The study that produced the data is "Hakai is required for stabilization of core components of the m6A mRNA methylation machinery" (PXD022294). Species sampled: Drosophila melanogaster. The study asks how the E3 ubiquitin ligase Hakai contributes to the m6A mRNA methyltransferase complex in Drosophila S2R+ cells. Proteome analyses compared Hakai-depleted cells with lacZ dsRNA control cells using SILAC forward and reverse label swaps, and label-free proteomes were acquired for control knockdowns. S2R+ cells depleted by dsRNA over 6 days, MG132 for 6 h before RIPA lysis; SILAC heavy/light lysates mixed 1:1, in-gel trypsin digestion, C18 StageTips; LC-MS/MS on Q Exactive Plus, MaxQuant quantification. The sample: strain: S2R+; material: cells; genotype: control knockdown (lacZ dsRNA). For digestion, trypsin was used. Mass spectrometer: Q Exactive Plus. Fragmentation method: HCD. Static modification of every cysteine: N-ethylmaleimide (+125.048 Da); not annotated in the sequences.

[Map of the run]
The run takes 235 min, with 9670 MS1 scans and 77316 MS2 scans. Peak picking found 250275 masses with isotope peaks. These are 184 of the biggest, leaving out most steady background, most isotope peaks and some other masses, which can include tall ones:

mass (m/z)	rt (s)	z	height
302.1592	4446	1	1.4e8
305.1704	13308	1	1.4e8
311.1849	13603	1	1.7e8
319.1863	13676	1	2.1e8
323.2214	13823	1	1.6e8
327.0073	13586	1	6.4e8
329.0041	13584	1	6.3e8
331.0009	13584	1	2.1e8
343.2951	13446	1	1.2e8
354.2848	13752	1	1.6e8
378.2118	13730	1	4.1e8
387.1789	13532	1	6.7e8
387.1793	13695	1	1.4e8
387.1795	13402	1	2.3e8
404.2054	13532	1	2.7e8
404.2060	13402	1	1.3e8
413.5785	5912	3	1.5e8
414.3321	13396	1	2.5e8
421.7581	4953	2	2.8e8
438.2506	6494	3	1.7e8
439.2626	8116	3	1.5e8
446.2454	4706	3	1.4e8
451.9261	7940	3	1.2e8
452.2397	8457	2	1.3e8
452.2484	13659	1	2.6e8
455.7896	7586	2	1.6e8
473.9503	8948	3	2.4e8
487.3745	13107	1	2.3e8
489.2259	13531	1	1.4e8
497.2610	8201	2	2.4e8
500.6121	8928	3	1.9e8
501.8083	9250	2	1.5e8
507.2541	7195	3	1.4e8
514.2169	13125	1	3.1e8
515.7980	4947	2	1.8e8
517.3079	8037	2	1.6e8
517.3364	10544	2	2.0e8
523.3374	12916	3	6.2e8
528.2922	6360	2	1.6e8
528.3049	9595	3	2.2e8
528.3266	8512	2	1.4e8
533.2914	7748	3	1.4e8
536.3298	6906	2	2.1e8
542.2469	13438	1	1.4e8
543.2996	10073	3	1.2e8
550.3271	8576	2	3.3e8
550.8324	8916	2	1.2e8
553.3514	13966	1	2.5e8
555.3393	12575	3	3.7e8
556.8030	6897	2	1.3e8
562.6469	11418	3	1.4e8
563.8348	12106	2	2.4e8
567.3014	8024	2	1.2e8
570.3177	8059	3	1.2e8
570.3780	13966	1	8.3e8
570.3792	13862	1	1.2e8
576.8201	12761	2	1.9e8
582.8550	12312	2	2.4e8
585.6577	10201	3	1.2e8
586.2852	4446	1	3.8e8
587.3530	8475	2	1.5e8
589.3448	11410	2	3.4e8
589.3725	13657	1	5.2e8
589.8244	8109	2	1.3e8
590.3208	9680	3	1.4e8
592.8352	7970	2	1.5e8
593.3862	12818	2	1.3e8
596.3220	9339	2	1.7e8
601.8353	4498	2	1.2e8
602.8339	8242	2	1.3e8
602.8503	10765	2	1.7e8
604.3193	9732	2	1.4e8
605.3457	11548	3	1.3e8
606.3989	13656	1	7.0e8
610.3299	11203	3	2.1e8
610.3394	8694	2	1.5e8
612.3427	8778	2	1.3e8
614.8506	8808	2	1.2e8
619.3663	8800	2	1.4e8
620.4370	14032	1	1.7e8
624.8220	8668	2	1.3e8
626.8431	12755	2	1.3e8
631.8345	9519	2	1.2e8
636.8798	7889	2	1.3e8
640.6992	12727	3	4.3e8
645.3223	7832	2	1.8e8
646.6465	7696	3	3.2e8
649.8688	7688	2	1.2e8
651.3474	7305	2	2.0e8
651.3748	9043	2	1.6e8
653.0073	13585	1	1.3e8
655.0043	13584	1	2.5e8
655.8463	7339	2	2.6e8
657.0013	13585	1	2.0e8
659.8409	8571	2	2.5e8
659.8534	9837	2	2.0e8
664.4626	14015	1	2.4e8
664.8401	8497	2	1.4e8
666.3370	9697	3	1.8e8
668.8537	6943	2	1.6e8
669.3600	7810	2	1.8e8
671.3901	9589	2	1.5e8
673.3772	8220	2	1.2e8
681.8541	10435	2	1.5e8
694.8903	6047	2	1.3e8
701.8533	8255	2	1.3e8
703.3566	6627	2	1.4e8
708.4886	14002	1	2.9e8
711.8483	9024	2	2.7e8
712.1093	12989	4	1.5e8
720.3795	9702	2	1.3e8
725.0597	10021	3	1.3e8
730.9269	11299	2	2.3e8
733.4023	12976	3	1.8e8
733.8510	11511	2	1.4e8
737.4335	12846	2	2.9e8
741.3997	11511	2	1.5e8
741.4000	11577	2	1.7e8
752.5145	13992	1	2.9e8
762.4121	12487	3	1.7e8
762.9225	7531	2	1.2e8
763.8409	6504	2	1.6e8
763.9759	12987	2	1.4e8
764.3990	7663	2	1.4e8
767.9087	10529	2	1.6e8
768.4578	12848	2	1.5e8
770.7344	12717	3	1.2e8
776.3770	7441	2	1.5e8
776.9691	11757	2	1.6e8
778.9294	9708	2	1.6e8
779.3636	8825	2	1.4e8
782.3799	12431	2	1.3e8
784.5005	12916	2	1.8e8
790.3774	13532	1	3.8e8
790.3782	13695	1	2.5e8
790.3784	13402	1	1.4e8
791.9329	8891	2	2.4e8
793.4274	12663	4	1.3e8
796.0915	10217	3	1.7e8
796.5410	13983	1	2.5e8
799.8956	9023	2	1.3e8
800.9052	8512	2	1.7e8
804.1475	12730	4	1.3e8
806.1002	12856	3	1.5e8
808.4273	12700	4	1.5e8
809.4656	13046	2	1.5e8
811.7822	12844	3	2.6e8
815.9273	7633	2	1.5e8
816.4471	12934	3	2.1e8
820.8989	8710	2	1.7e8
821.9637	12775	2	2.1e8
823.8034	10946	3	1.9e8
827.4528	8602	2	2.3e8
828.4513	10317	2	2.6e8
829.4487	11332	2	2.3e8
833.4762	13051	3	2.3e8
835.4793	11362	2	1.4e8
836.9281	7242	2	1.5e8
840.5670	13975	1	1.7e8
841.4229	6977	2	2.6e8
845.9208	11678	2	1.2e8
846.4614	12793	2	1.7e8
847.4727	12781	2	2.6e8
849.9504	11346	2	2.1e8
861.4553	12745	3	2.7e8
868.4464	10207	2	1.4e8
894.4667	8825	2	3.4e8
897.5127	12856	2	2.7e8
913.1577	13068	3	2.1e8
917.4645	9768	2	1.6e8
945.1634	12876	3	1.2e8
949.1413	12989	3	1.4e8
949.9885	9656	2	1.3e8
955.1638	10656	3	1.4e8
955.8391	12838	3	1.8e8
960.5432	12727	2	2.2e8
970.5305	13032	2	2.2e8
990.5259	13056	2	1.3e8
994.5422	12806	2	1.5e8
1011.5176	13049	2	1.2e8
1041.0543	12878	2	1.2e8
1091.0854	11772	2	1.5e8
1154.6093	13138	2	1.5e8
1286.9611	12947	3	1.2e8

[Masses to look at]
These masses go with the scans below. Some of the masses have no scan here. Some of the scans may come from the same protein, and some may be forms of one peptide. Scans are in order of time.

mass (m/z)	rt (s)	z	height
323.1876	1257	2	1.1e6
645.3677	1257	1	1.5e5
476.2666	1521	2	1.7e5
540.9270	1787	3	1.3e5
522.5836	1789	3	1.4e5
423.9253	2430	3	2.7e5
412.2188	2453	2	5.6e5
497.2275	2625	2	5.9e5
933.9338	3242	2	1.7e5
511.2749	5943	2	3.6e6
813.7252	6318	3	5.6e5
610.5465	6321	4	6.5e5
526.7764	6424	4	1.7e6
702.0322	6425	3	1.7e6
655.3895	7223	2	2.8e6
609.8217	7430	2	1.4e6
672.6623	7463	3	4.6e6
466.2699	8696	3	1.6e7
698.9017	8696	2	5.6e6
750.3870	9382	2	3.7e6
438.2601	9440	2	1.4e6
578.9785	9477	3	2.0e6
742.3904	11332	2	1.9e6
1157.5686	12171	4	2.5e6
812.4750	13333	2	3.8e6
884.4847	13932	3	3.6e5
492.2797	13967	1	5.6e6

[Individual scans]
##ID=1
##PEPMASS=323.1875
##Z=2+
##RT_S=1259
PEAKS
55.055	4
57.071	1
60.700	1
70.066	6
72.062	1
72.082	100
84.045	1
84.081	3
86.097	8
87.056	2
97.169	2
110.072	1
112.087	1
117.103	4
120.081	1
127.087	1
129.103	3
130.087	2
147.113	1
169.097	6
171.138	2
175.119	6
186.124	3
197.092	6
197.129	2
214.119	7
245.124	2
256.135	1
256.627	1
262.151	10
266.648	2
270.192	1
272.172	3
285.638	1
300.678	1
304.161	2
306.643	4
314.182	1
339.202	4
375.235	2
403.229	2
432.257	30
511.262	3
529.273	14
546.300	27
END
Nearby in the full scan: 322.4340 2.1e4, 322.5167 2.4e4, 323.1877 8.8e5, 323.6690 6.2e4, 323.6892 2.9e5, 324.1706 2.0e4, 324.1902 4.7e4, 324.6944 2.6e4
Hits: {"AAAGLSR": 0.90}
Protein: MIP35902p1 (CG12187-RA, L7Z8N6)
Peak labels: immonium L/I = 86.097, immonium R-NH3 = 112.087, y1 = 175.119, a3 = 186.124, b3 = 214.119, y2-NH3 = 245.124, y2 = 262.151, precursor-H2O^2 = 314.182, y3 = 375.235, y4 = 432.257

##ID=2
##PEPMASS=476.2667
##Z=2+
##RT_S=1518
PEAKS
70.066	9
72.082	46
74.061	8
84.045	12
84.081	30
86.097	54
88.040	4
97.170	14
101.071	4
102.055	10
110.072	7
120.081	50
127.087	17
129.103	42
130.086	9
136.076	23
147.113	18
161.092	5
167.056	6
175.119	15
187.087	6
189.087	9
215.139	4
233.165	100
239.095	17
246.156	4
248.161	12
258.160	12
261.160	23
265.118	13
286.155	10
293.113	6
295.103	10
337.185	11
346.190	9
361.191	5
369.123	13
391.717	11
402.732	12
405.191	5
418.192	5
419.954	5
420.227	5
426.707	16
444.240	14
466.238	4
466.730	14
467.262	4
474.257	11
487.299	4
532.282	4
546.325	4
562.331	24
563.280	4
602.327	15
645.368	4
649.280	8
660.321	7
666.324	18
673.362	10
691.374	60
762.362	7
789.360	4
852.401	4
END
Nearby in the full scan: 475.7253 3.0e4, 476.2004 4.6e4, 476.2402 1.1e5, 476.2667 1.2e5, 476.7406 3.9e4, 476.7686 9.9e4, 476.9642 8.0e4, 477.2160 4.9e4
Hits: {"FIEGTTRK": 0.98}
Protein: Cell adhesion molecule Dscam1 (Dscam1, Q0E9H9)
Peak labels: immonium T = 74.061, immonium E-H2O = 84.045, immonium K-NH3 = 84.081, immonium L/I = 86.097, immonium E = 102.055, immonium F = 120.081, y1-H2O = 129.103, y1-NH3 = 130.086, y1 = 147.113, a2 = 233.165, b2 = 261.160, y6-H2O^2 = 337.185, y6^2 = 346.190, y7^2 = 402.732, precursor-H2O^2 = 467.262, y4-H2O = 487.299, y5 = 562.331, y6-H2O = 673.362, y6 = 691.374

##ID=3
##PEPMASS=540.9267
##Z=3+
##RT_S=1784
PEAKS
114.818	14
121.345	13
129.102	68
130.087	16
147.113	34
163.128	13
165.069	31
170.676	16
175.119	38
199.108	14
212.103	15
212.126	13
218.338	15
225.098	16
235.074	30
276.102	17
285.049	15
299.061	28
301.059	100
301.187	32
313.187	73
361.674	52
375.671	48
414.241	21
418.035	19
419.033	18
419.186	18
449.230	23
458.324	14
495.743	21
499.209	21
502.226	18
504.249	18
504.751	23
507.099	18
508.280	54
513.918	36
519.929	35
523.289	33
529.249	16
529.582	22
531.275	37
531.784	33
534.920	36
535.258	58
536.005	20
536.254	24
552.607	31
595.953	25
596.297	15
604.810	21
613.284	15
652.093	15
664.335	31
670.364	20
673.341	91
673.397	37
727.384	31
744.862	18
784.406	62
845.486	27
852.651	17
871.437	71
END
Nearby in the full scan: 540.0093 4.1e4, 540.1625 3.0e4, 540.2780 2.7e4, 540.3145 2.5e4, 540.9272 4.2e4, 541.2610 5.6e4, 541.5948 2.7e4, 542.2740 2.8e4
Hits: {"M[Oxidation]QHSLHSGGGGGGIGPR": 0.99}
Protein: Tyrosine-protein kinase Abl (Abl, P00522)
Peak labels: y1 = 175.119, b2-CH4SO = 212.103, b2 = 276.102, b6^2 = 375.671, b7^2 = 419.186, y15^3 = 449.230, y12-H2O^2 = 495.743, y12^2 = 504.751, precursor-H2O^3 = 534.920, precursor-H2O^3 13C = 535.258, y14-NH3^2 = 596.297, y14^2 = 604.810, y15-H2O^2 = 664.335, y8 = 670.364, y15^2 = 673.341, y9 = 727.384, y10 = 784.406, y11 = 871.437

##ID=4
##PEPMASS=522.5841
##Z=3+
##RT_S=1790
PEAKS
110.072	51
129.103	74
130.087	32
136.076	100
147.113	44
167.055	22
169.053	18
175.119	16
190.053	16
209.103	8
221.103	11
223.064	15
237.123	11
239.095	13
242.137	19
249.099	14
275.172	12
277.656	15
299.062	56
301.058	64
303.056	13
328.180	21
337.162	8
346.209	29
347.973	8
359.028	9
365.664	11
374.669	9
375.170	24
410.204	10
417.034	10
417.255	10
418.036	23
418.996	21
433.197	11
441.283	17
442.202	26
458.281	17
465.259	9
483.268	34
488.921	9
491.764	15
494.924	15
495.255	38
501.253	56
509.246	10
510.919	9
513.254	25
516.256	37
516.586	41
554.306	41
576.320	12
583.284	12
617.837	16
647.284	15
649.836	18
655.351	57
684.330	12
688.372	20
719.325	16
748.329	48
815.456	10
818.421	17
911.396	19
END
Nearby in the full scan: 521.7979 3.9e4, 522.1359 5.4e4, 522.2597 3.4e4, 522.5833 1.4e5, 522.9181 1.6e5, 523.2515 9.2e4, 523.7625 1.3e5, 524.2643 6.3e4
Hits: {"LM[Oxidation]RDDTYTAHAGAK": 0.99}
Protein: Tyrosine-protein kinase Abl (Abl, P00522)
Peak labels: immonium H = 110.072, y1-H2O = 129.103, y1-NH3 = 130.087, immonium Y = 136.076, y1 = 147.113, internal AH = 209.103, y5^2 = 242.137, y3 = 275.172, y6^2 = 277.656, y7^2 = 328.180, internal AHAG = 337.162, y4 = 346.209, b6-H2O^2 = 365.664, b6^2 = 374.669, y5 = 483.268, precursor-CH4SO^3 = 501.253, precursor-H2O^3 = 516.586, y6 = 554.306, b5-CH4SO = 583.284, b5 = 647.284, y7 = 655.351, b6-CH4SO = 684.330, b6 = 748.329, y8 = 818.421, b7 = 911.396

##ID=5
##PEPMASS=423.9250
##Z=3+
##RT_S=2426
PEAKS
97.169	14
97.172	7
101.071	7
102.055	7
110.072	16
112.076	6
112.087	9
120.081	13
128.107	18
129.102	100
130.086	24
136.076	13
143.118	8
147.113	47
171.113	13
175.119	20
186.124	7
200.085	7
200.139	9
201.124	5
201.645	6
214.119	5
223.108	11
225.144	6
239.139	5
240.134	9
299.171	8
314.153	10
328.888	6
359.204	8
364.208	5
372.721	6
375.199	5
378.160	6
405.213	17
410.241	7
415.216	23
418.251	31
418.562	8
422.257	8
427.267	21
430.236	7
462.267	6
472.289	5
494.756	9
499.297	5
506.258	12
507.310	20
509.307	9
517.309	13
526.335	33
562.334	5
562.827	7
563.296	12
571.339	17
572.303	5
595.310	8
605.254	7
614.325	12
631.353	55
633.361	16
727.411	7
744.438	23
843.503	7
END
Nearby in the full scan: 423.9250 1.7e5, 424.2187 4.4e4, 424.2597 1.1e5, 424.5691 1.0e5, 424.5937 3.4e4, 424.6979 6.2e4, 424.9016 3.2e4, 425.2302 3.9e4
Hits: {"KQAVVLNDRVK": 0.99}
Protein: Cell adhesion molecule Dscam1 (Dscam1, Q0E9H9)
Peak labels: immonium Q = 101.071, immonium R-NH3 = 112.087, b2-H2O^2 = 120.081, y1-H2O = 129.102, y1-NH3 = 130.086, internal AV-CO = 143.118, y1 = 147.113, internal AV = 171.113, y3^2 = 201.645, b2-NH3 = 240.134, internal QAV = 299.171, y6-NH3^2 = 364.208, y6^2 = 372.721, b4-NH3 = 410.241, precursor-NH3^3 = 418.251, y7^2 = 422.257, b4 = 427.267, y4-H2O = 499.297, y9^2 = 507.310, b5-NH3 = 509.307, y4 = 517.309, b5 = 526.335, b10^2 = 562.334, y10-NH3^2 = 562.827, y10^2 = 571.339, y5-NH3 = 614.325, y5 = 631.353, y6-NH3 = 727.411, y6 = 744.438, y7 = 843.503

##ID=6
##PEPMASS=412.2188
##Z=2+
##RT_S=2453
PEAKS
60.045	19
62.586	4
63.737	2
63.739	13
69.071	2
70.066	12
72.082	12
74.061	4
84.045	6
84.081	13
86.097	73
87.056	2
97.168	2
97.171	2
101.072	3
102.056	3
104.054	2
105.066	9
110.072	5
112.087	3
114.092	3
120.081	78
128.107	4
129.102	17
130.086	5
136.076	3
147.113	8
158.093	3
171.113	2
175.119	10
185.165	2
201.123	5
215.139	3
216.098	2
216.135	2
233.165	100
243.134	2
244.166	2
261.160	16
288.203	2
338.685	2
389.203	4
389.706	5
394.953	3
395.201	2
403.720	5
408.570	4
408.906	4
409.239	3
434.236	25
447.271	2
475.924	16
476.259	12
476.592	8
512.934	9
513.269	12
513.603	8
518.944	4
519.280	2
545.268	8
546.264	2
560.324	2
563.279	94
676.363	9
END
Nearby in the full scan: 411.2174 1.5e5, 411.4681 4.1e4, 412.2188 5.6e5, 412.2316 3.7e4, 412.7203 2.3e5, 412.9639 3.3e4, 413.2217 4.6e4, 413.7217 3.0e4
Compared with scan 2, this peptide measures about 128.10 Da lighter. Shared peaks include that scan's b2. Moved by the same mass, divided by the ion's charge: that scan's y5 to 434.236 (y4 here), y6 to 563.279 (y5 here), y7^2 to 338.685 (y6^2 here).
Hits: {"FIEGTTR": 0.50, "other": 0.50}
Protein: Cell adhesion molecule Dscam1 (Dscam1, Q0E9H9), if the peptide is right
Peak labels: immonium T = 74.061, immonium E-H2O = 84.045, immonium L/I = 86.097, immonium E = 102.056, immonium R-NH3 = 112.087, immonium F = 120.081, y1-NH3 = 158.093, y1 = 175.119, internal IE-CO = 215.139, a2 = 233.165, internal IE = 243.134, b2 = 261.160, y6^2 = 338.685, y4 = 434.236, y5-H2O = 545.268, y5 = 563.279, y6 = 676.363

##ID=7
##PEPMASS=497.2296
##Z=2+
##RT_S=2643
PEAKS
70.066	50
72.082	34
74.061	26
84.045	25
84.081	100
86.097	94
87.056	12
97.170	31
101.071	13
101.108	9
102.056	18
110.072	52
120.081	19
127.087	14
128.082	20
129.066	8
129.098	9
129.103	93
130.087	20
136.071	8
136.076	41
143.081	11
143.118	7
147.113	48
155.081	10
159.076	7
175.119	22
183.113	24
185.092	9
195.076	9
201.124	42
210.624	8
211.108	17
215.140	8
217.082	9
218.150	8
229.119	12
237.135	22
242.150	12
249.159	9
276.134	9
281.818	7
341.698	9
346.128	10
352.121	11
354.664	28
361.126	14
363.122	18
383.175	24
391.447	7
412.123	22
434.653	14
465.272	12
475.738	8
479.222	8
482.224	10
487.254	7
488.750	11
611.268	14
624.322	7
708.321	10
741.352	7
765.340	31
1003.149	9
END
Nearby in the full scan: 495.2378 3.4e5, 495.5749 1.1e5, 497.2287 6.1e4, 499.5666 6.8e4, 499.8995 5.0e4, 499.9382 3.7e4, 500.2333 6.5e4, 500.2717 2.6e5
Hits: {"EVGPEDGYK": 0.85, "other": 0.15}
Protein: Cell adhesion molecule Dscam1 (Dscam1, Q0E9H9)
Peak labels: immonium P = 70.066, immonium V = 72.082, immonium E-H2O = 84.045, immonium K-NH3 = 84.081, immonium K = 101.108, a1 = 102.056, y1-H2O = 129.103, y1-NH3 = 130.087, immonium Y = 136.076, y1 = 147.113, a2 = 201.124, b2-H2O = 211.108, b2 = 229.119, y6^2 = 354.664, y7^2 = 383.175, y4 = 482.224, y5 = 611.268, y6 = 708.321, y7 = 765.340

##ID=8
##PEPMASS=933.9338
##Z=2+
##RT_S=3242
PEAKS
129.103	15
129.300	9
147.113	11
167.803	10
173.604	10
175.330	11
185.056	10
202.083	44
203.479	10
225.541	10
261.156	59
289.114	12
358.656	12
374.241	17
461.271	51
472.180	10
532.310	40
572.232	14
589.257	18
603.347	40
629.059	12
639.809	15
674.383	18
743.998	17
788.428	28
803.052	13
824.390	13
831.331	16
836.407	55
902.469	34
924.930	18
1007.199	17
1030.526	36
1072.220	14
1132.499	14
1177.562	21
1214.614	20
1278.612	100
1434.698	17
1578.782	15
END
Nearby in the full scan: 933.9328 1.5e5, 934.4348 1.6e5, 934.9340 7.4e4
Hits: {"SNSSGGVTM[Oxidation]QNNAAASLNK": 0.99}
Protein: Tyrosine-protein kinase Abl (Abl, P00522)
Peak labels: y1-H2O = 129.103, y1 = 147.113, b2-NH3 = 185.056, b2 = 202.083, y2 = 261.156, b3 = 289.114, y3 = 374.241, y4 = 461.271, b6-H2O = 472.180, y5 = 532.310, b7-NH3 = 572.232, b7 = 589.257, y6 = 603.347, y12^2 = 639.809, y7 = 674.383, y8 = 788.428, y17-H2O^2 = 824.390, y9 = 902.469, precursor-H2O^2 = 924.930, y10 = 1030.526, y11 = 1177.562, y12-CH4SO = 1214.614, y12 = 1278.612, y14 = 1434.698

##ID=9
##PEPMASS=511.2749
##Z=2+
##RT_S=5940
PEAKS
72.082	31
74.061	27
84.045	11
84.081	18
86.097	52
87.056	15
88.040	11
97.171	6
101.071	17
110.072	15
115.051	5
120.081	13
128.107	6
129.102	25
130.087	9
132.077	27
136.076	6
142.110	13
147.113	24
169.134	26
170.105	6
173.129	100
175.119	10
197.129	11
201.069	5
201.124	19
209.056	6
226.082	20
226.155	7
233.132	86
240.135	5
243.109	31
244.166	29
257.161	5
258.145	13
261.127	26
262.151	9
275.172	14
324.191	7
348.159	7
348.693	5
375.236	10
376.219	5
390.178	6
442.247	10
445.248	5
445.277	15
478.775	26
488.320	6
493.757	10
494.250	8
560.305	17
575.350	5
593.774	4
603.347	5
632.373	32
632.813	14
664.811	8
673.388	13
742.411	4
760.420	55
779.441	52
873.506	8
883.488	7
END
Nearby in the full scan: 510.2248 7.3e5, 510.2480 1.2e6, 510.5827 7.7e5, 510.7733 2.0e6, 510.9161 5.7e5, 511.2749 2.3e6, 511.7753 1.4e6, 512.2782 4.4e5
Hits: {"NQFGSIISR": 0.99}
Protein: Cell adhesion molecule Dscam1 (Dscam1, Q0E9H9)
Peak labels: immonium Q-NH3 = 84.045, immonium L/I = 86.097, a1 = 87.056, immonium Q = 101.071, immonium F = 120.081, y1 = 175.119, b2-NH3 = 226.082, internal GSI-H2O = 240.135, b2 = 243.109, internal GSI = 258.145, y2 = 262.151, y3 = 375.236, b3 = 390.178, y8-H2O^2 = 445.248, y4 = 488.320, y5 = 575.350, y6 = 632.373, y7 = 779.441

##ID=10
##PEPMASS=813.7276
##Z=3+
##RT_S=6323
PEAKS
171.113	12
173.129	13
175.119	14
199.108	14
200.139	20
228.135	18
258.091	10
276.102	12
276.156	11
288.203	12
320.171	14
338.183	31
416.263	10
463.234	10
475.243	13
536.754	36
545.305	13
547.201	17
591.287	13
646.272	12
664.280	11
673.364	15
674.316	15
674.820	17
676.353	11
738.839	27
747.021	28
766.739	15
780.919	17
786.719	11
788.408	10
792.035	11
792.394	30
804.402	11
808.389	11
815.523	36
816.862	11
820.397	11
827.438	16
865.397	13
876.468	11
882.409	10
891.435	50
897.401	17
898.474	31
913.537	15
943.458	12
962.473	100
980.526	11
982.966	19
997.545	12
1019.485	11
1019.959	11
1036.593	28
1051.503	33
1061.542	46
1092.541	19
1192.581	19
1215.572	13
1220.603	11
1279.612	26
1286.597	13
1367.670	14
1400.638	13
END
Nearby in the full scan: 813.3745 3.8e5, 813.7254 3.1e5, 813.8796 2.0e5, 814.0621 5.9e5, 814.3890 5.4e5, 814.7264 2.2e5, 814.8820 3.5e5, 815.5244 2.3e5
Hits: {"SIHHALEHM[Oxidation]FQESSITEAVEK": 0.99}
Protein: Tyrosine-protein kinase Abl (Abl, P00522)
Peak labels: a2 = 173.129, y2 = 276.156, b3-H2O = 320.171, b3 = 338.183, b8^2 = 463.234, b4 = 475.243, b9^2 = 536.754, b11^2 = 674.316, b11^2 13C = 674.820, y6 = 676.353, b12^2 = 738.839, y19^3 = 747.021, b7 = 788.408, precursor-CH4SO^3 = 792.394, b14-H2O^2 = 816.862, y8 = 876.468, b15^2 = 882.409, y17^2 = 982.966, y18^2 = 1051.503, y10 = 1092.541, y11 = 1220.603, y12 = 1367.670

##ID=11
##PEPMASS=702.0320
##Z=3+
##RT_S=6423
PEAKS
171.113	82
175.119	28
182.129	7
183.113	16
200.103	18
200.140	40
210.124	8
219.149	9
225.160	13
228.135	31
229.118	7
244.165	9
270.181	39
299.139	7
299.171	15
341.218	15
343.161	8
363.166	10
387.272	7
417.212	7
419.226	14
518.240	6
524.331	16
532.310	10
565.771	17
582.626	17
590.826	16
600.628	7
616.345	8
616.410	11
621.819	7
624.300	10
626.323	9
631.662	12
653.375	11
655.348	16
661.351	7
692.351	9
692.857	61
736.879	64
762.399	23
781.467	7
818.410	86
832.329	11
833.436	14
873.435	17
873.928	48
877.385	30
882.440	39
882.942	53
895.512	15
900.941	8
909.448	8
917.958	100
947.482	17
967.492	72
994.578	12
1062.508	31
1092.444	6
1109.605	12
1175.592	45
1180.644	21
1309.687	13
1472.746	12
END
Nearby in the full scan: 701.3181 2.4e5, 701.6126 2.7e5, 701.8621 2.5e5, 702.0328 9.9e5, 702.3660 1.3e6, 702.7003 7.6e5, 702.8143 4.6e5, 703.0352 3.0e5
Hits: {"AVVAQYYEADVNKEHVIR": 0.99}
Protein: Cell adhesion molecule Dscam1 (Dscam1, Q0E9H9)
Peak labels: b2 = 171.113, y1 = 175.119, internal AQ = 200.103, b3 = 270.181, internal VAQ = 299.171, b4 = 341.218, internal AQY = 363.166, y3 = 387.272, y4 = 524.331, y10^2 = 590.826, y5 = 653.375, y11^2 = 655.348, y12^2 = 736.879, y6 = 781.467, y13^2 = 818.410, y14-H2O^2 = 873.435, y14-NH3^2 = 873.928, y14^2 = 882.440, y14^2 13C = 882.942, y7 = 895.512, y15-NH3^2 = 909.448, y15^2 = 917.958, y16^2 = 967.492, y8 = 994.578, y9 = 1109.605, y10 = 1180.644, y11 = 1309.687, y12 = 1472.746

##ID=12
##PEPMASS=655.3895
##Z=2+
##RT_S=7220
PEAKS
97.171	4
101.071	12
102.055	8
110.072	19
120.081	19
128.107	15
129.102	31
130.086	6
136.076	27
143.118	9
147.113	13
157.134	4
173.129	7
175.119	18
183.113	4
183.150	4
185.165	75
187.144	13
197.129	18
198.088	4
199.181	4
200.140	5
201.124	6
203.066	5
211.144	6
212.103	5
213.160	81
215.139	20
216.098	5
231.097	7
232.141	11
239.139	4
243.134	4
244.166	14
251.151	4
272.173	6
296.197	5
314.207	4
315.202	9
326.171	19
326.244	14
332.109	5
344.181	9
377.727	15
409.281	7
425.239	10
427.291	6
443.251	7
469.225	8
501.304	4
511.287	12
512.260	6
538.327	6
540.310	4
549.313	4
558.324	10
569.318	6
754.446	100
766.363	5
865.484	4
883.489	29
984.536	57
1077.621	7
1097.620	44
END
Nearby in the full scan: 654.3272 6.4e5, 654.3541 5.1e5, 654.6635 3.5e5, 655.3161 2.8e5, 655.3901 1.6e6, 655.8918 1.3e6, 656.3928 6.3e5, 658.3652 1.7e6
Hits: {"LVITEPVGSVAPK": 0.99}
Protein: a variant or close relative of Cell adhesion molecule Dscam1 (Dscam1, Q0E9H9)
Peak labels: immonium E = 102.055, y1-H2O = 129.102, y1-NH3 = 130.086, y1 = 147.113, a2 = 185.165, internal IT-CO = 187.144, internal PV = 197.129, b2 = 213.160, internal IT = 215.139, internal TE = 231.097, y2 = 244.166, internal VIT-H2O = 296.197, internal VIT = 314.207, y3 = 315.202, internal EPV = 326.171, b3 = 326.244, internal ITE = 344.181, y8^2 = 377.727, b4-H2O = 409.281, b4 = 427.291, internal VITE = 443.251, y5 = 501.304, internal PVGSVA = 511.287, b5-H2O = 538.327, y6-H2O = 540.310, y11^2 = 549.313, y6 = 558.324, y8 = 754.446, y9-H2O = 865.484, y9 = 883.489, y10 = 984.536, y11 = 1097.620

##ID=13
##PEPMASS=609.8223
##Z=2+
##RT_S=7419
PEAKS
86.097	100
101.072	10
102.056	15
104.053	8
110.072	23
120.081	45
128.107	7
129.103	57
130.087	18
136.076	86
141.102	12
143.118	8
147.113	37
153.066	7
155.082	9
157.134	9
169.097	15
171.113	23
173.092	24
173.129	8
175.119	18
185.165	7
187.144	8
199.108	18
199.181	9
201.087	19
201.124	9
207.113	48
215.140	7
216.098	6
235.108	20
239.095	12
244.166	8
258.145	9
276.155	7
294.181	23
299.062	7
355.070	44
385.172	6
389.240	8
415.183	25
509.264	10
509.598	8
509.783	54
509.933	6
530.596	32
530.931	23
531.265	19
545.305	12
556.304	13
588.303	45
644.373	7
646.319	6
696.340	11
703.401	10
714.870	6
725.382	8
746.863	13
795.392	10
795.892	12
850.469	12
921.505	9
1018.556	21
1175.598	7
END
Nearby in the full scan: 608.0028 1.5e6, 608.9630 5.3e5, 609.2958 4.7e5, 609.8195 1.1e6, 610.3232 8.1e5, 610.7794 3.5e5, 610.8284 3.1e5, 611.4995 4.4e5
Hits: {"AEPANTIIDFK": 0.99}
Protein: Tyrosine-protein kinase Abl (Abl, P00522)
Peak labels: immonium L/I = 86.097, immonium E = 102.056, immonium F = 120.081, y1-H2O = 129.103, y1-NH3 = 130.087, y1 = 147.113, a2 = 173.092, b2 = 201.087, y2 = 294.181, y9^2 = 509.783, y7 = 850.469, y8 = 921.505, y9 = 1018.556

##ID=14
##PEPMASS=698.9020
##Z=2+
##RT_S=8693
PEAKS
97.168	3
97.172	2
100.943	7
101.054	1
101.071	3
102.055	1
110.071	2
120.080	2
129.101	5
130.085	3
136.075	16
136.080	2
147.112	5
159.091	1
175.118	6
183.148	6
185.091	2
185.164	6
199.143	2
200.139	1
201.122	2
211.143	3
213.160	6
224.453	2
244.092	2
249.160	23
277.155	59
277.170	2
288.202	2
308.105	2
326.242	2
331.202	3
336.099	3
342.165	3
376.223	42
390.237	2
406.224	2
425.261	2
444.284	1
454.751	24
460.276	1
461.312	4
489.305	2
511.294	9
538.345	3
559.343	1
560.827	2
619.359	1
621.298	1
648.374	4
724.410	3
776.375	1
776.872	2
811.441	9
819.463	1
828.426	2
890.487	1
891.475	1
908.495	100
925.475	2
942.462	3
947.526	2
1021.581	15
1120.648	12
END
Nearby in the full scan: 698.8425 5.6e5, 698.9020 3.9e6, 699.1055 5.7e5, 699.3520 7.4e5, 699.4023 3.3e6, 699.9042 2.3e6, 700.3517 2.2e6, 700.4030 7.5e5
Hits: {"YLVLPSGELHIR": 0.99}
Protein: Cell adhesion molecule Dscam1 (Dscam1, Q0E9H9)
Peak labels: immonium E = 102.055, immonium H = 110.071, immonium Y = 136.075, y1 = 175.118, internal LP-CO = 183.148, internal PS = 185.091, internal LV-CO = 185.164, internal LP = 211.143, internal LV = 213.160, a2 = 249.160, b2 = 277.155, y2 = 288.202, internal LVL = 326.242, b3 = 376.223, y7^2 = 406.224, y3 = 425.261, y8^2 = 454.751, a4 = 461.312, b4 = 489.305, y9^2 = 511.294, y4 = 538.345, y10^2 = 560.827, internal PSGELH = 621.298, y6 = 724.410, y7 = 811.441, y8-H2O = 890.487, y8-NH3 = 891.475, y8 = 908.495, y9 = 1021.581, y10 = 1120.648

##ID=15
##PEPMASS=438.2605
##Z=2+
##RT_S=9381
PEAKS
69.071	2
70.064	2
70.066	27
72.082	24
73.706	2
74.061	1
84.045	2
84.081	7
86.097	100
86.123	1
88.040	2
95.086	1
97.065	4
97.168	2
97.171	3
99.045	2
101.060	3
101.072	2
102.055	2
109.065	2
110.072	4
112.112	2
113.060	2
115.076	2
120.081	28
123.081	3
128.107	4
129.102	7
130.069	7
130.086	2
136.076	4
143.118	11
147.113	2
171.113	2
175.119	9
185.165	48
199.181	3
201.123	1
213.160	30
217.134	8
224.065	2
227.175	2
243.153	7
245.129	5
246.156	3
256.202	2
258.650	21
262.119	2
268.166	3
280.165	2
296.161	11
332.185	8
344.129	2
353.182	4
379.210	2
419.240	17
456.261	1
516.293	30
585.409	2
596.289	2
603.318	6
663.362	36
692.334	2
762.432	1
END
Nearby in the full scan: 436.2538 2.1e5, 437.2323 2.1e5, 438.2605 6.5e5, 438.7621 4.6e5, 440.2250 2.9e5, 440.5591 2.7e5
Hits: {"LVFPPFR": 0.98}
Protein: Cell adhesion molecule Dscam1 (Dscam1, Q0E9H9)
Peak labels: immonium P = 70.066, immonium V = 72.082, immonium L/I = 86.097, immonium F = 120.081, y1 = 175.119, a2 = 185.165, b2 = 213.160, internal FP-CO = 217.134, internal FP = 245.129, y4^2 = 258.650, y5^2 = 332.185, y3 = 419.240, y4 = 516.293, y5 = 663.362, y6 = 762.432

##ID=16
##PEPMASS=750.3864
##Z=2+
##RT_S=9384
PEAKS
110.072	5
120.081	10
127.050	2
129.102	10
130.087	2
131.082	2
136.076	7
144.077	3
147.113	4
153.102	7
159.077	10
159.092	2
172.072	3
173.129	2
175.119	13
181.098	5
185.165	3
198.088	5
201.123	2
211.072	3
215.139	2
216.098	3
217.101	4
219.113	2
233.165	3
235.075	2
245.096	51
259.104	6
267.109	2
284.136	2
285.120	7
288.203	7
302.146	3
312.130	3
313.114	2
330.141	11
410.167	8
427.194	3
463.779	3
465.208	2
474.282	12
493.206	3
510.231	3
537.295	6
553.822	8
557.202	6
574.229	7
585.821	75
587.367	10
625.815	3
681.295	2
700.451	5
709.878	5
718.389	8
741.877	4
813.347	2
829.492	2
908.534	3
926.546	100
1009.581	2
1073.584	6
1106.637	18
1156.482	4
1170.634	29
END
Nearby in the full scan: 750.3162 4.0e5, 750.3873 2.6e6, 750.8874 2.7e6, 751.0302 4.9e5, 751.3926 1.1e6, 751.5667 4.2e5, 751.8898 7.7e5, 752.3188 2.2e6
Hits: {"ASGNPM[Oxidation]PEIIWIR": 0.99}
Protein: Cell adhesion molecule Dscam1 (Dscam1, Q0E9H9)
Peak labels: a2 = 131.082, internal GN-CO = 144.077, b2 = 159.077, immonium W = 159.092, internal GN = 172.072, y1 = 175.119, b3-H2O = 198.088, b3 = 216.098, internal PM[Oxidation]-CO = 217.101, internal PM[Oxidation] = 245.096, internal SGN = 259.104, y2 = 288.203, a4 = 302.146, b4-H2O = 312.130, b4-NH3 = 313.114, b4 = 330.141, b5-NH3 = 410.167, b5 = 427.194, y7^2 = 463.779, y3 = 474.282, b6-CH4SO = 510.231, y8^2 = 537.295, y9-CH4SO^2 = 553.822, b6-NH3 = 557.202, b6 = 574.229, y9^2 = 585.821, y4 = 587.367, y5 = 700.451, precursor-CH4SO^2 = 718.389, precursor-NH3^2 = 741.877, y6 = 829.492, y7-H2O = 908.534, y7 = 926.546, y8-CH4SO = 1009.581, y8 = 1073.584, y9-CH4SO = 1106.637, y9 = 1170.634

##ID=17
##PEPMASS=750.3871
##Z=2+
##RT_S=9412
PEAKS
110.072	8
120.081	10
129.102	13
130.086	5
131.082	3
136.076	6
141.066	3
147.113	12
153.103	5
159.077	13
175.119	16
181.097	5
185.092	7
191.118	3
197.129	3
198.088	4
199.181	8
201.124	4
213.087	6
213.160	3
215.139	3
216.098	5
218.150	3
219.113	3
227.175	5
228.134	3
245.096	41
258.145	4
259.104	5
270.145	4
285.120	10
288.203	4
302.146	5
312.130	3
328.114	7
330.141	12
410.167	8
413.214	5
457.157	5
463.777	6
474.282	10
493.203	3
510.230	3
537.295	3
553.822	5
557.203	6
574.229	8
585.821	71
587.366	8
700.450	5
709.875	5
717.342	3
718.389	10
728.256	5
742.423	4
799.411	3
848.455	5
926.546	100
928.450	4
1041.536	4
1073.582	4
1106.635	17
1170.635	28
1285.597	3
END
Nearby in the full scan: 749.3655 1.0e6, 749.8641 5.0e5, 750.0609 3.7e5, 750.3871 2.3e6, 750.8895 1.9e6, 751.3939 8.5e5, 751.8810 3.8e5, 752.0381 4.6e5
The same precursor as scan 16 and at about the same time. Shared peaks include that scan's y4, y5, y7, y7^2, y8, y8^2, y9 and y9^2.
Hits: {"ASGNPM[Oxidation]PEIIWIR": 0.99}
Protein: Cell adhesion molecule Dscam1 (Dscam1, Q0E9H9)
Peak labels: a2 = 131.082, b2-H2O = 141.066, b2 = 159.077, y1 = 175.119, b3-H2O = 198.088, internal II-CO = 199.181, b3 = 216.098, internal II = 227.175, internal PM[Oxidation] = 245.096, internal SGN = 259.104, y2 = 288.203, a4 = 302.146, b4-H2O = 312.130, b4 = 330.141, b5-NH3 = 410.167, y7^2 = 463.777, y3 = 474.282, b6-CH4SO = 510.230, y8^2 = 537.295, y9-CH4SO^2 = 553.822, b6-NH3 = 557.203, b6 = 574.229, y9^2 = 585.821, y4 = 587.366, y5 = 700.450, precursor-CH4SO^2 = 718.389, y7 = 926.546, y8 = 1073.582, y9-CH4SO = 1106.635, y9 = 1170.635

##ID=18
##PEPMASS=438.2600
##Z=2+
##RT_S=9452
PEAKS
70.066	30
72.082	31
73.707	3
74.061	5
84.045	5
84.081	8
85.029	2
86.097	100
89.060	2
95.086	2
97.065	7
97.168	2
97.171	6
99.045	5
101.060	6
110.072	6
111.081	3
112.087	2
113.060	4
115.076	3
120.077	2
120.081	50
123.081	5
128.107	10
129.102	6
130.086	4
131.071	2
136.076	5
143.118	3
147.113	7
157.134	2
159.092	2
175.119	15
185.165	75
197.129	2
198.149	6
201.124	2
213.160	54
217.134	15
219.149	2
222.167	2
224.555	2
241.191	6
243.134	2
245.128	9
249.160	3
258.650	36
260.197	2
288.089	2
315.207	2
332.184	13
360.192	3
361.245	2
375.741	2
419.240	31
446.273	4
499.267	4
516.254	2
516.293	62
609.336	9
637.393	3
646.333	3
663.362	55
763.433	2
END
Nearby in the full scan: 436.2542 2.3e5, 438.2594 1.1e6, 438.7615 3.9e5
The same precursor as scan 15. Recurring here: that scan's b2, y1, y3, y4, y4^2, y5 and y5^2.
Hits: {"LVFPPFR": 0.90}
Protein: Cell adhesion molecule Dscam1 (Dscam1, Q0E9H9)
Peak labels: immonium P = 70.066, immonium V = 72.082, immonium L/I = 86.097, immonium R-NH3 = 112.087, immonium F = 120.081, y1 = 175.119, a2 = 185.165, b2 = 213.160, internal FP-CO = 217.134, internal FP = 245.128, y4^2 = 258.650, y5^2 = 332.184, y3 = 419.240, y4-NH3 = 499.267, y4 = 516.293, y5-NH3 = 646.333, y5 = 663.362

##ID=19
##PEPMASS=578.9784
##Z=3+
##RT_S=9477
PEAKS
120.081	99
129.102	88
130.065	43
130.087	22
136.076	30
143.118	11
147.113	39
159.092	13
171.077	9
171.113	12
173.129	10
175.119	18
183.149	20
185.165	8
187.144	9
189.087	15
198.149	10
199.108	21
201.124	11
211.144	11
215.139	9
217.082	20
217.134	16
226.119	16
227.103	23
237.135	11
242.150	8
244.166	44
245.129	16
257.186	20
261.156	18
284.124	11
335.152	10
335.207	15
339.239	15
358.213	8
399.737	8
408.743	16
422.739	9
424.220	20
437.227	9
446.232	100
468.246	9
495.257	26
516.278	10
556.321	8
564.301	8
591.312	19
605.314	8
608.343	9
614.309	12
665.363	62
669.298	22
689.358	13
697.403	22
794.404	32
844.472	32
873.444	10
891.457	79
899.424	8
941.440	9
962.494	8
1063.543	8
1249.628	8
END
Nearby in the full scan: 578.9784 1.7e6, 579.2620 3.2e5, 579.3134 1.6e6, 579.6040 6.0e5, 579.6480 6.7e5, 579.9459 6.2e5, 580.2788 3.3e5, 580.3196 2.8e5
Hits: {"FPIKWTAPEGLAYNK": 0.99}
Protein: Tyrosine-protein kinase Abl (Abl, P00522)
Peak labels: immonium F = 120.081, y1-H2O = 129.102, y1-NH3 = 130.087, immonium Y = 136.076, internal GL-CO = 143.118, y1 = 147.113, immonium W = 159.092, internal GL = 171.113, internal PI-CO = 183.149, internal PE-CO = 199.108, internal PI = 211.144, a2 = 217.134, internal PE = 227.103, internal GLA = 242.150, b2 = 245.129, y2 = 261.156, internal PEG = 284.124, internal PIK = 339.239, b3 = 358.213, b7^2 = 422.739, y3 = 424.220, y8-H2O^2 = 437.227, y8^2 = 446.232, internal PEGLA = 468.246, y4 = 495.257, b10^2 = 564.301, y5-NH3 = 591.312, y5 = 608.343, y6 = 665.363, y12^2 = 689.358, internal PIKWTA = 697.403, y7 = 794.404, b7 = 844.472, y8-H2O = 873.444, y8 = 891.457, y9 = 962.494, y10 = 1063.543, y11 = 1249.628

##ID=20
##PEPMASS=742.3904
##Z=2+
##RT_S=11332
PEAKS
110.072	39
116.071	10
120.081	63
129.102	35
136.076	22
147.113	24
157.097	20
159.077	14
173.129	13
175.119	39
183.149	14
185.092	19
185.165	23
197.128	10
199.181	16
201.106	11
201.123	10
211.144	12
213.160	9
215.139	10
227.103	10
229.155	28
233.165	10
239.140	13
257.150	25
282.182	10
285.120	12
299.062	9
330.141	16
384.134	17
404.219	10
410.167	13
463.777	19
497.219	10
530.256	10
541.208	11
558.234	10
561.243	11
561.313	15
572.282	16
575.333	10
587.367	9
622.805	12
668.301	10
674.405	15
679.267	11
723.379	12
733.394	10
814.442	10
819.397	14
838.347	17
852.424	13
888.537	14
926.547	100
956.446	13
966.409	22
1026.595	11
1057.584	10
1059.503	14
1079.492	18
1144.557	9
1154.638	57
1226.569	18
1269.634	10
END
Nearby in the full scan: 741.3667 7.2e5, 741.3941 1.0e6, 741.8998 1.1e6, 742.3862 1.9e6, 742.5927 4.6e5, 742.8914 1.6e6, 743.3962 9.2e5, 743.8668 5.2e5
Against scan 16, this peptide measures about 15.99 Da lighter. The peaks in common include scan 16's b2, b4, y1, y4, y7 and y7^2. Shifted by that mass: scan 16's b6 to 558.234, y8 to 1057.584, y9 to 1154.638.
Hits: {"ASGNPMPEIIWIR": 0.99}
Protein: Cell adhesion molecule Dscam1 (Dscam1, Q0E9H9)
Peak labels: b2 = 159.077, y1 = 175.119, b4 = 330.141, b5-NH3 = 410.167, y7^2 = 463.777, b6-NH3 = 541.208, b6 = 558.234, y4 = 587.367, y7 = 926.547, y8 = 1057.584, y9 = 1154.638

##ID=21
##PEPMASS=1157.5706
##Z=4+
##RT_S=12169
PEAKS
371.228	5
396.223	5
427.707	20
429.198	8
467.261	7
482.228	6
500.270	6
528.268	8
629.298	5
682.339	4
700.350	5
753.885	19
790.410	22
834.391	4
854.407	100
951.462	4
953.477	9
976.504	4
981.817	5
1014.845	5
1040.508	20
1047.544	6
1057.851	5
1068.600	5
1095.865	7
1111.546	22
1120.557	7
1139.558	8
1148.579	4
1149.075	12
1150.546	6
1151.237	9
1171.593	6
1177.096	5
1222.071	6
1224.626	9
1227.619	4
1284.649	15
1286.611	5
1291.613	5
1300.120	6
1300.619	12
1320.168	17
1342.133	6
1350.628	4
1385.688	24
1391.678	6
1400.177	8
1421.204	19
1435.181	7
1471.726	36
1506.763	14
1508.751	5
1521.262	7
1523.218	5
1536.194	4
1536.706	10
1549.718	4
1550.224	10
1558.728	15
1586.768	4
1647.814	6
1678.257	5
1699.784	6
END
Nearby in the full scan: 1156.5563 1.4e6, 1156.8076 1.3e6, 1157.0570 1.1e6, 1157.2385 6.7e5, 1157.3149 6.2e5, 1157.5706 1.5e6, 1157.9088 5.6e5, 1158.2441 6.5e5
Hits: unassigned

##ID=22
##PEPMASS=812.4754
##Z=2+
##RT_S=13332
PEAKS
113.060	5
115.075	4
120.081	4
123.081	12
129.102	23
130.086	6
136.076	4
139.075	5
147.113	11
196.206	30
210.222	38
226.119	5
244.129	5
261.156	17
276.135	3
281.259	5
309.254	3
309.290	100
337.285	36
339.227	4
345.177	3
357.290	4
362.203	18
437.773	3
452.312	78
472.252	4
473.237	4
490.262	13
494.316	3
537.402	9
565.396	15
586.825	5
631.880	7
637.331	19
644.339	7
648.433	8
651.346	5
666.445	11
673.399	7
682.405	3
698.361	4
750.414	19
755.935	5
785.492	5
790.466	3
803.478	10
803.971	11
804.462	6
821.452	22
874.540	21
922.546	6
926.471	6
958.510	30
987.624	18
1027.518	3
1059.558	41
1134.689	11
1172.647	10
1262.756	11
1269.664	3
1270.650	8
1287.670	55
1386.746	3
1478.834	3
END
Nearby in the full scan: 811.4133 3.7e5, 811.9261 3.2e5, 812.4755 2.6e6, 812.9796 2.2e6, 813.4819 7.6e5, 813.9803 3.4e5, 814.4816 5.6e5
Hits: no confident match

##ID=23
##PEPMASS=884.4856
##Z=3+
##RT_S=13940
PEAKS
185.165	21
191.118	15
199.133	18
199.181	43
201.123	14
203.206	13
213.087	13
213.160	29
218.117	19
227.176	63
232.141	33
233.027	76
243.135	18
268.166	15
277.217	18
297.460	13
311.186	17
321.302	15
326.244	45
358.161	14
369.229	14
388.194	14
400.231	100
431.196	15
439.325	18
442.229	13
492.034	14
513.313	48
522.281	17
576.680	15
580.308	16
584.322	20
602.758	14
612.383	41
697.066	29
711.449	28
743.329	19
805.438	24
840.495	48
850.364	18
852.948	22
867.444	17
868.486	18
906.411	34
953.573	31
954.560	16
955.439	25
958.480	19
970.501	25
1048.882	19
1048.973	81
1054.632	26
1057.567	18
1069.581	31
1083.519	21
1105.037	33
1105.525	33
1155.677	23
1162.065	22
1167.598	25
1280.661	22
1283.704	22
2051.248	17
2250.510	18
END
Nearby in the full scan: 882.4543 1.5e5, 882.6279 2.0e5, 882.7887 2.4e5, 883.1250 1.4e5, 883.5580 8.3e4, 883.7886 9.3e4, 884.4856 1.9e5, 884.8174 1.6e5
Hits: no reliable match

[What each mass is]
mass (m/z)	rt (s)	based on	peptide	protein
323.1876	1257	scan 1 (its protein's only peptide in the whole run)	AAAGLSR	MIP35902p1 (L7Z8N6) (rests on one peptide)
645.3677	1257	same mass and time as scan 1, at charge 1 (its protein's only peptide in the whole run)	AAAGLSR	MIP35902p1 (L7Z8N6) (rests on one peptide)
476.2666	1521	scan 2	FIEGTTRK	Dscam1
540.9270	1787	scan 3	M[Oxidation]QHSLHSGGGGGGIGPR	Abl
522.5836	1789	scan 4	LM[Oxidation]RDDTYTAHAGAK	Abl
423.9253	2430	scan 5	KQAVVLNDRVK	Dscam1
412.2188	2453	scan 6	FIEGTTR (uncertain)	Dscam1, if the peptide is right
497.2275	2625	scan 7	EVGPEDGYK	Dscam1
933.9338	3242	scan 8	SNSSGGVTM[Oxidation]QNNAAASLNK	Abl
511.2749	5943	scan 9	NQFGSIISR	Dscam1
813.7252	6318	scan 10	SIHHALEHM[Oxidation]FQESSITEAVEK	Abl
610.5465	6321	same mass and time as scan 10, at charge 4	SIHHALEHM[Oxidation]FQESSITEAVEK	Abl
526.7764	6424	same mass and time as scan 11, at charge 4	AVVAQYYEADVNKEHVIR	Dscam1
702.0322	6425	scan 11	AVVAQYYEADVNKEHVIR	Dscam1
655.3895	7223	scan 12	LVITEPVGSVAPK	a variant or close relative of Dscam1
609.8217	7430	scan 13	AEPANTIIDFK	Abl
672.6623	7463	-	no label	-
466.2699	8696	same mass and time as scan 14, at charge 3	YLVLPSGELHIR	Dscam1
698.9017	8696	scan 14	YLVLPSGELHIR	Dscam1
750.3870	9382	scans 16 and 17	ASGNPM[Oxidation]PEIIWIR	Dscam1
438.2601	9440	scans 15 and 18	LVFPPFR	Dscam1
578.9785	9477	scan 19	FPIKWTAPEGLAYNK	Abl
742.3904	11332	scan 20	ASGNPMPEIIWIR	Dscam1
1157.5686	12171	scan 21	no label	-
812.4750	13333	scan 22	no label	-
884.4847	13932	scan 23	no label	-
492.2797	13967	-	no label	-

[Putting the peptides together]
- Scans 2, 5, 7, 9, 11, 12, 14, 15, 16, 17, 18 and 20: 9 peptides of Cell adhesion molecule Dscam1 (Dscam1, Q0E9H9) or of its close relatives. Scan 6 may belong here too.
- Scans 3, 4, 8, 10, 13 and 19: 6 peptides of Tyrosine-protein kinase Abl (Abl, P00522). These scans cover residues 516-544, 617-637, 835-851, 990-1008 and 1241-1251 of its 1620 residues.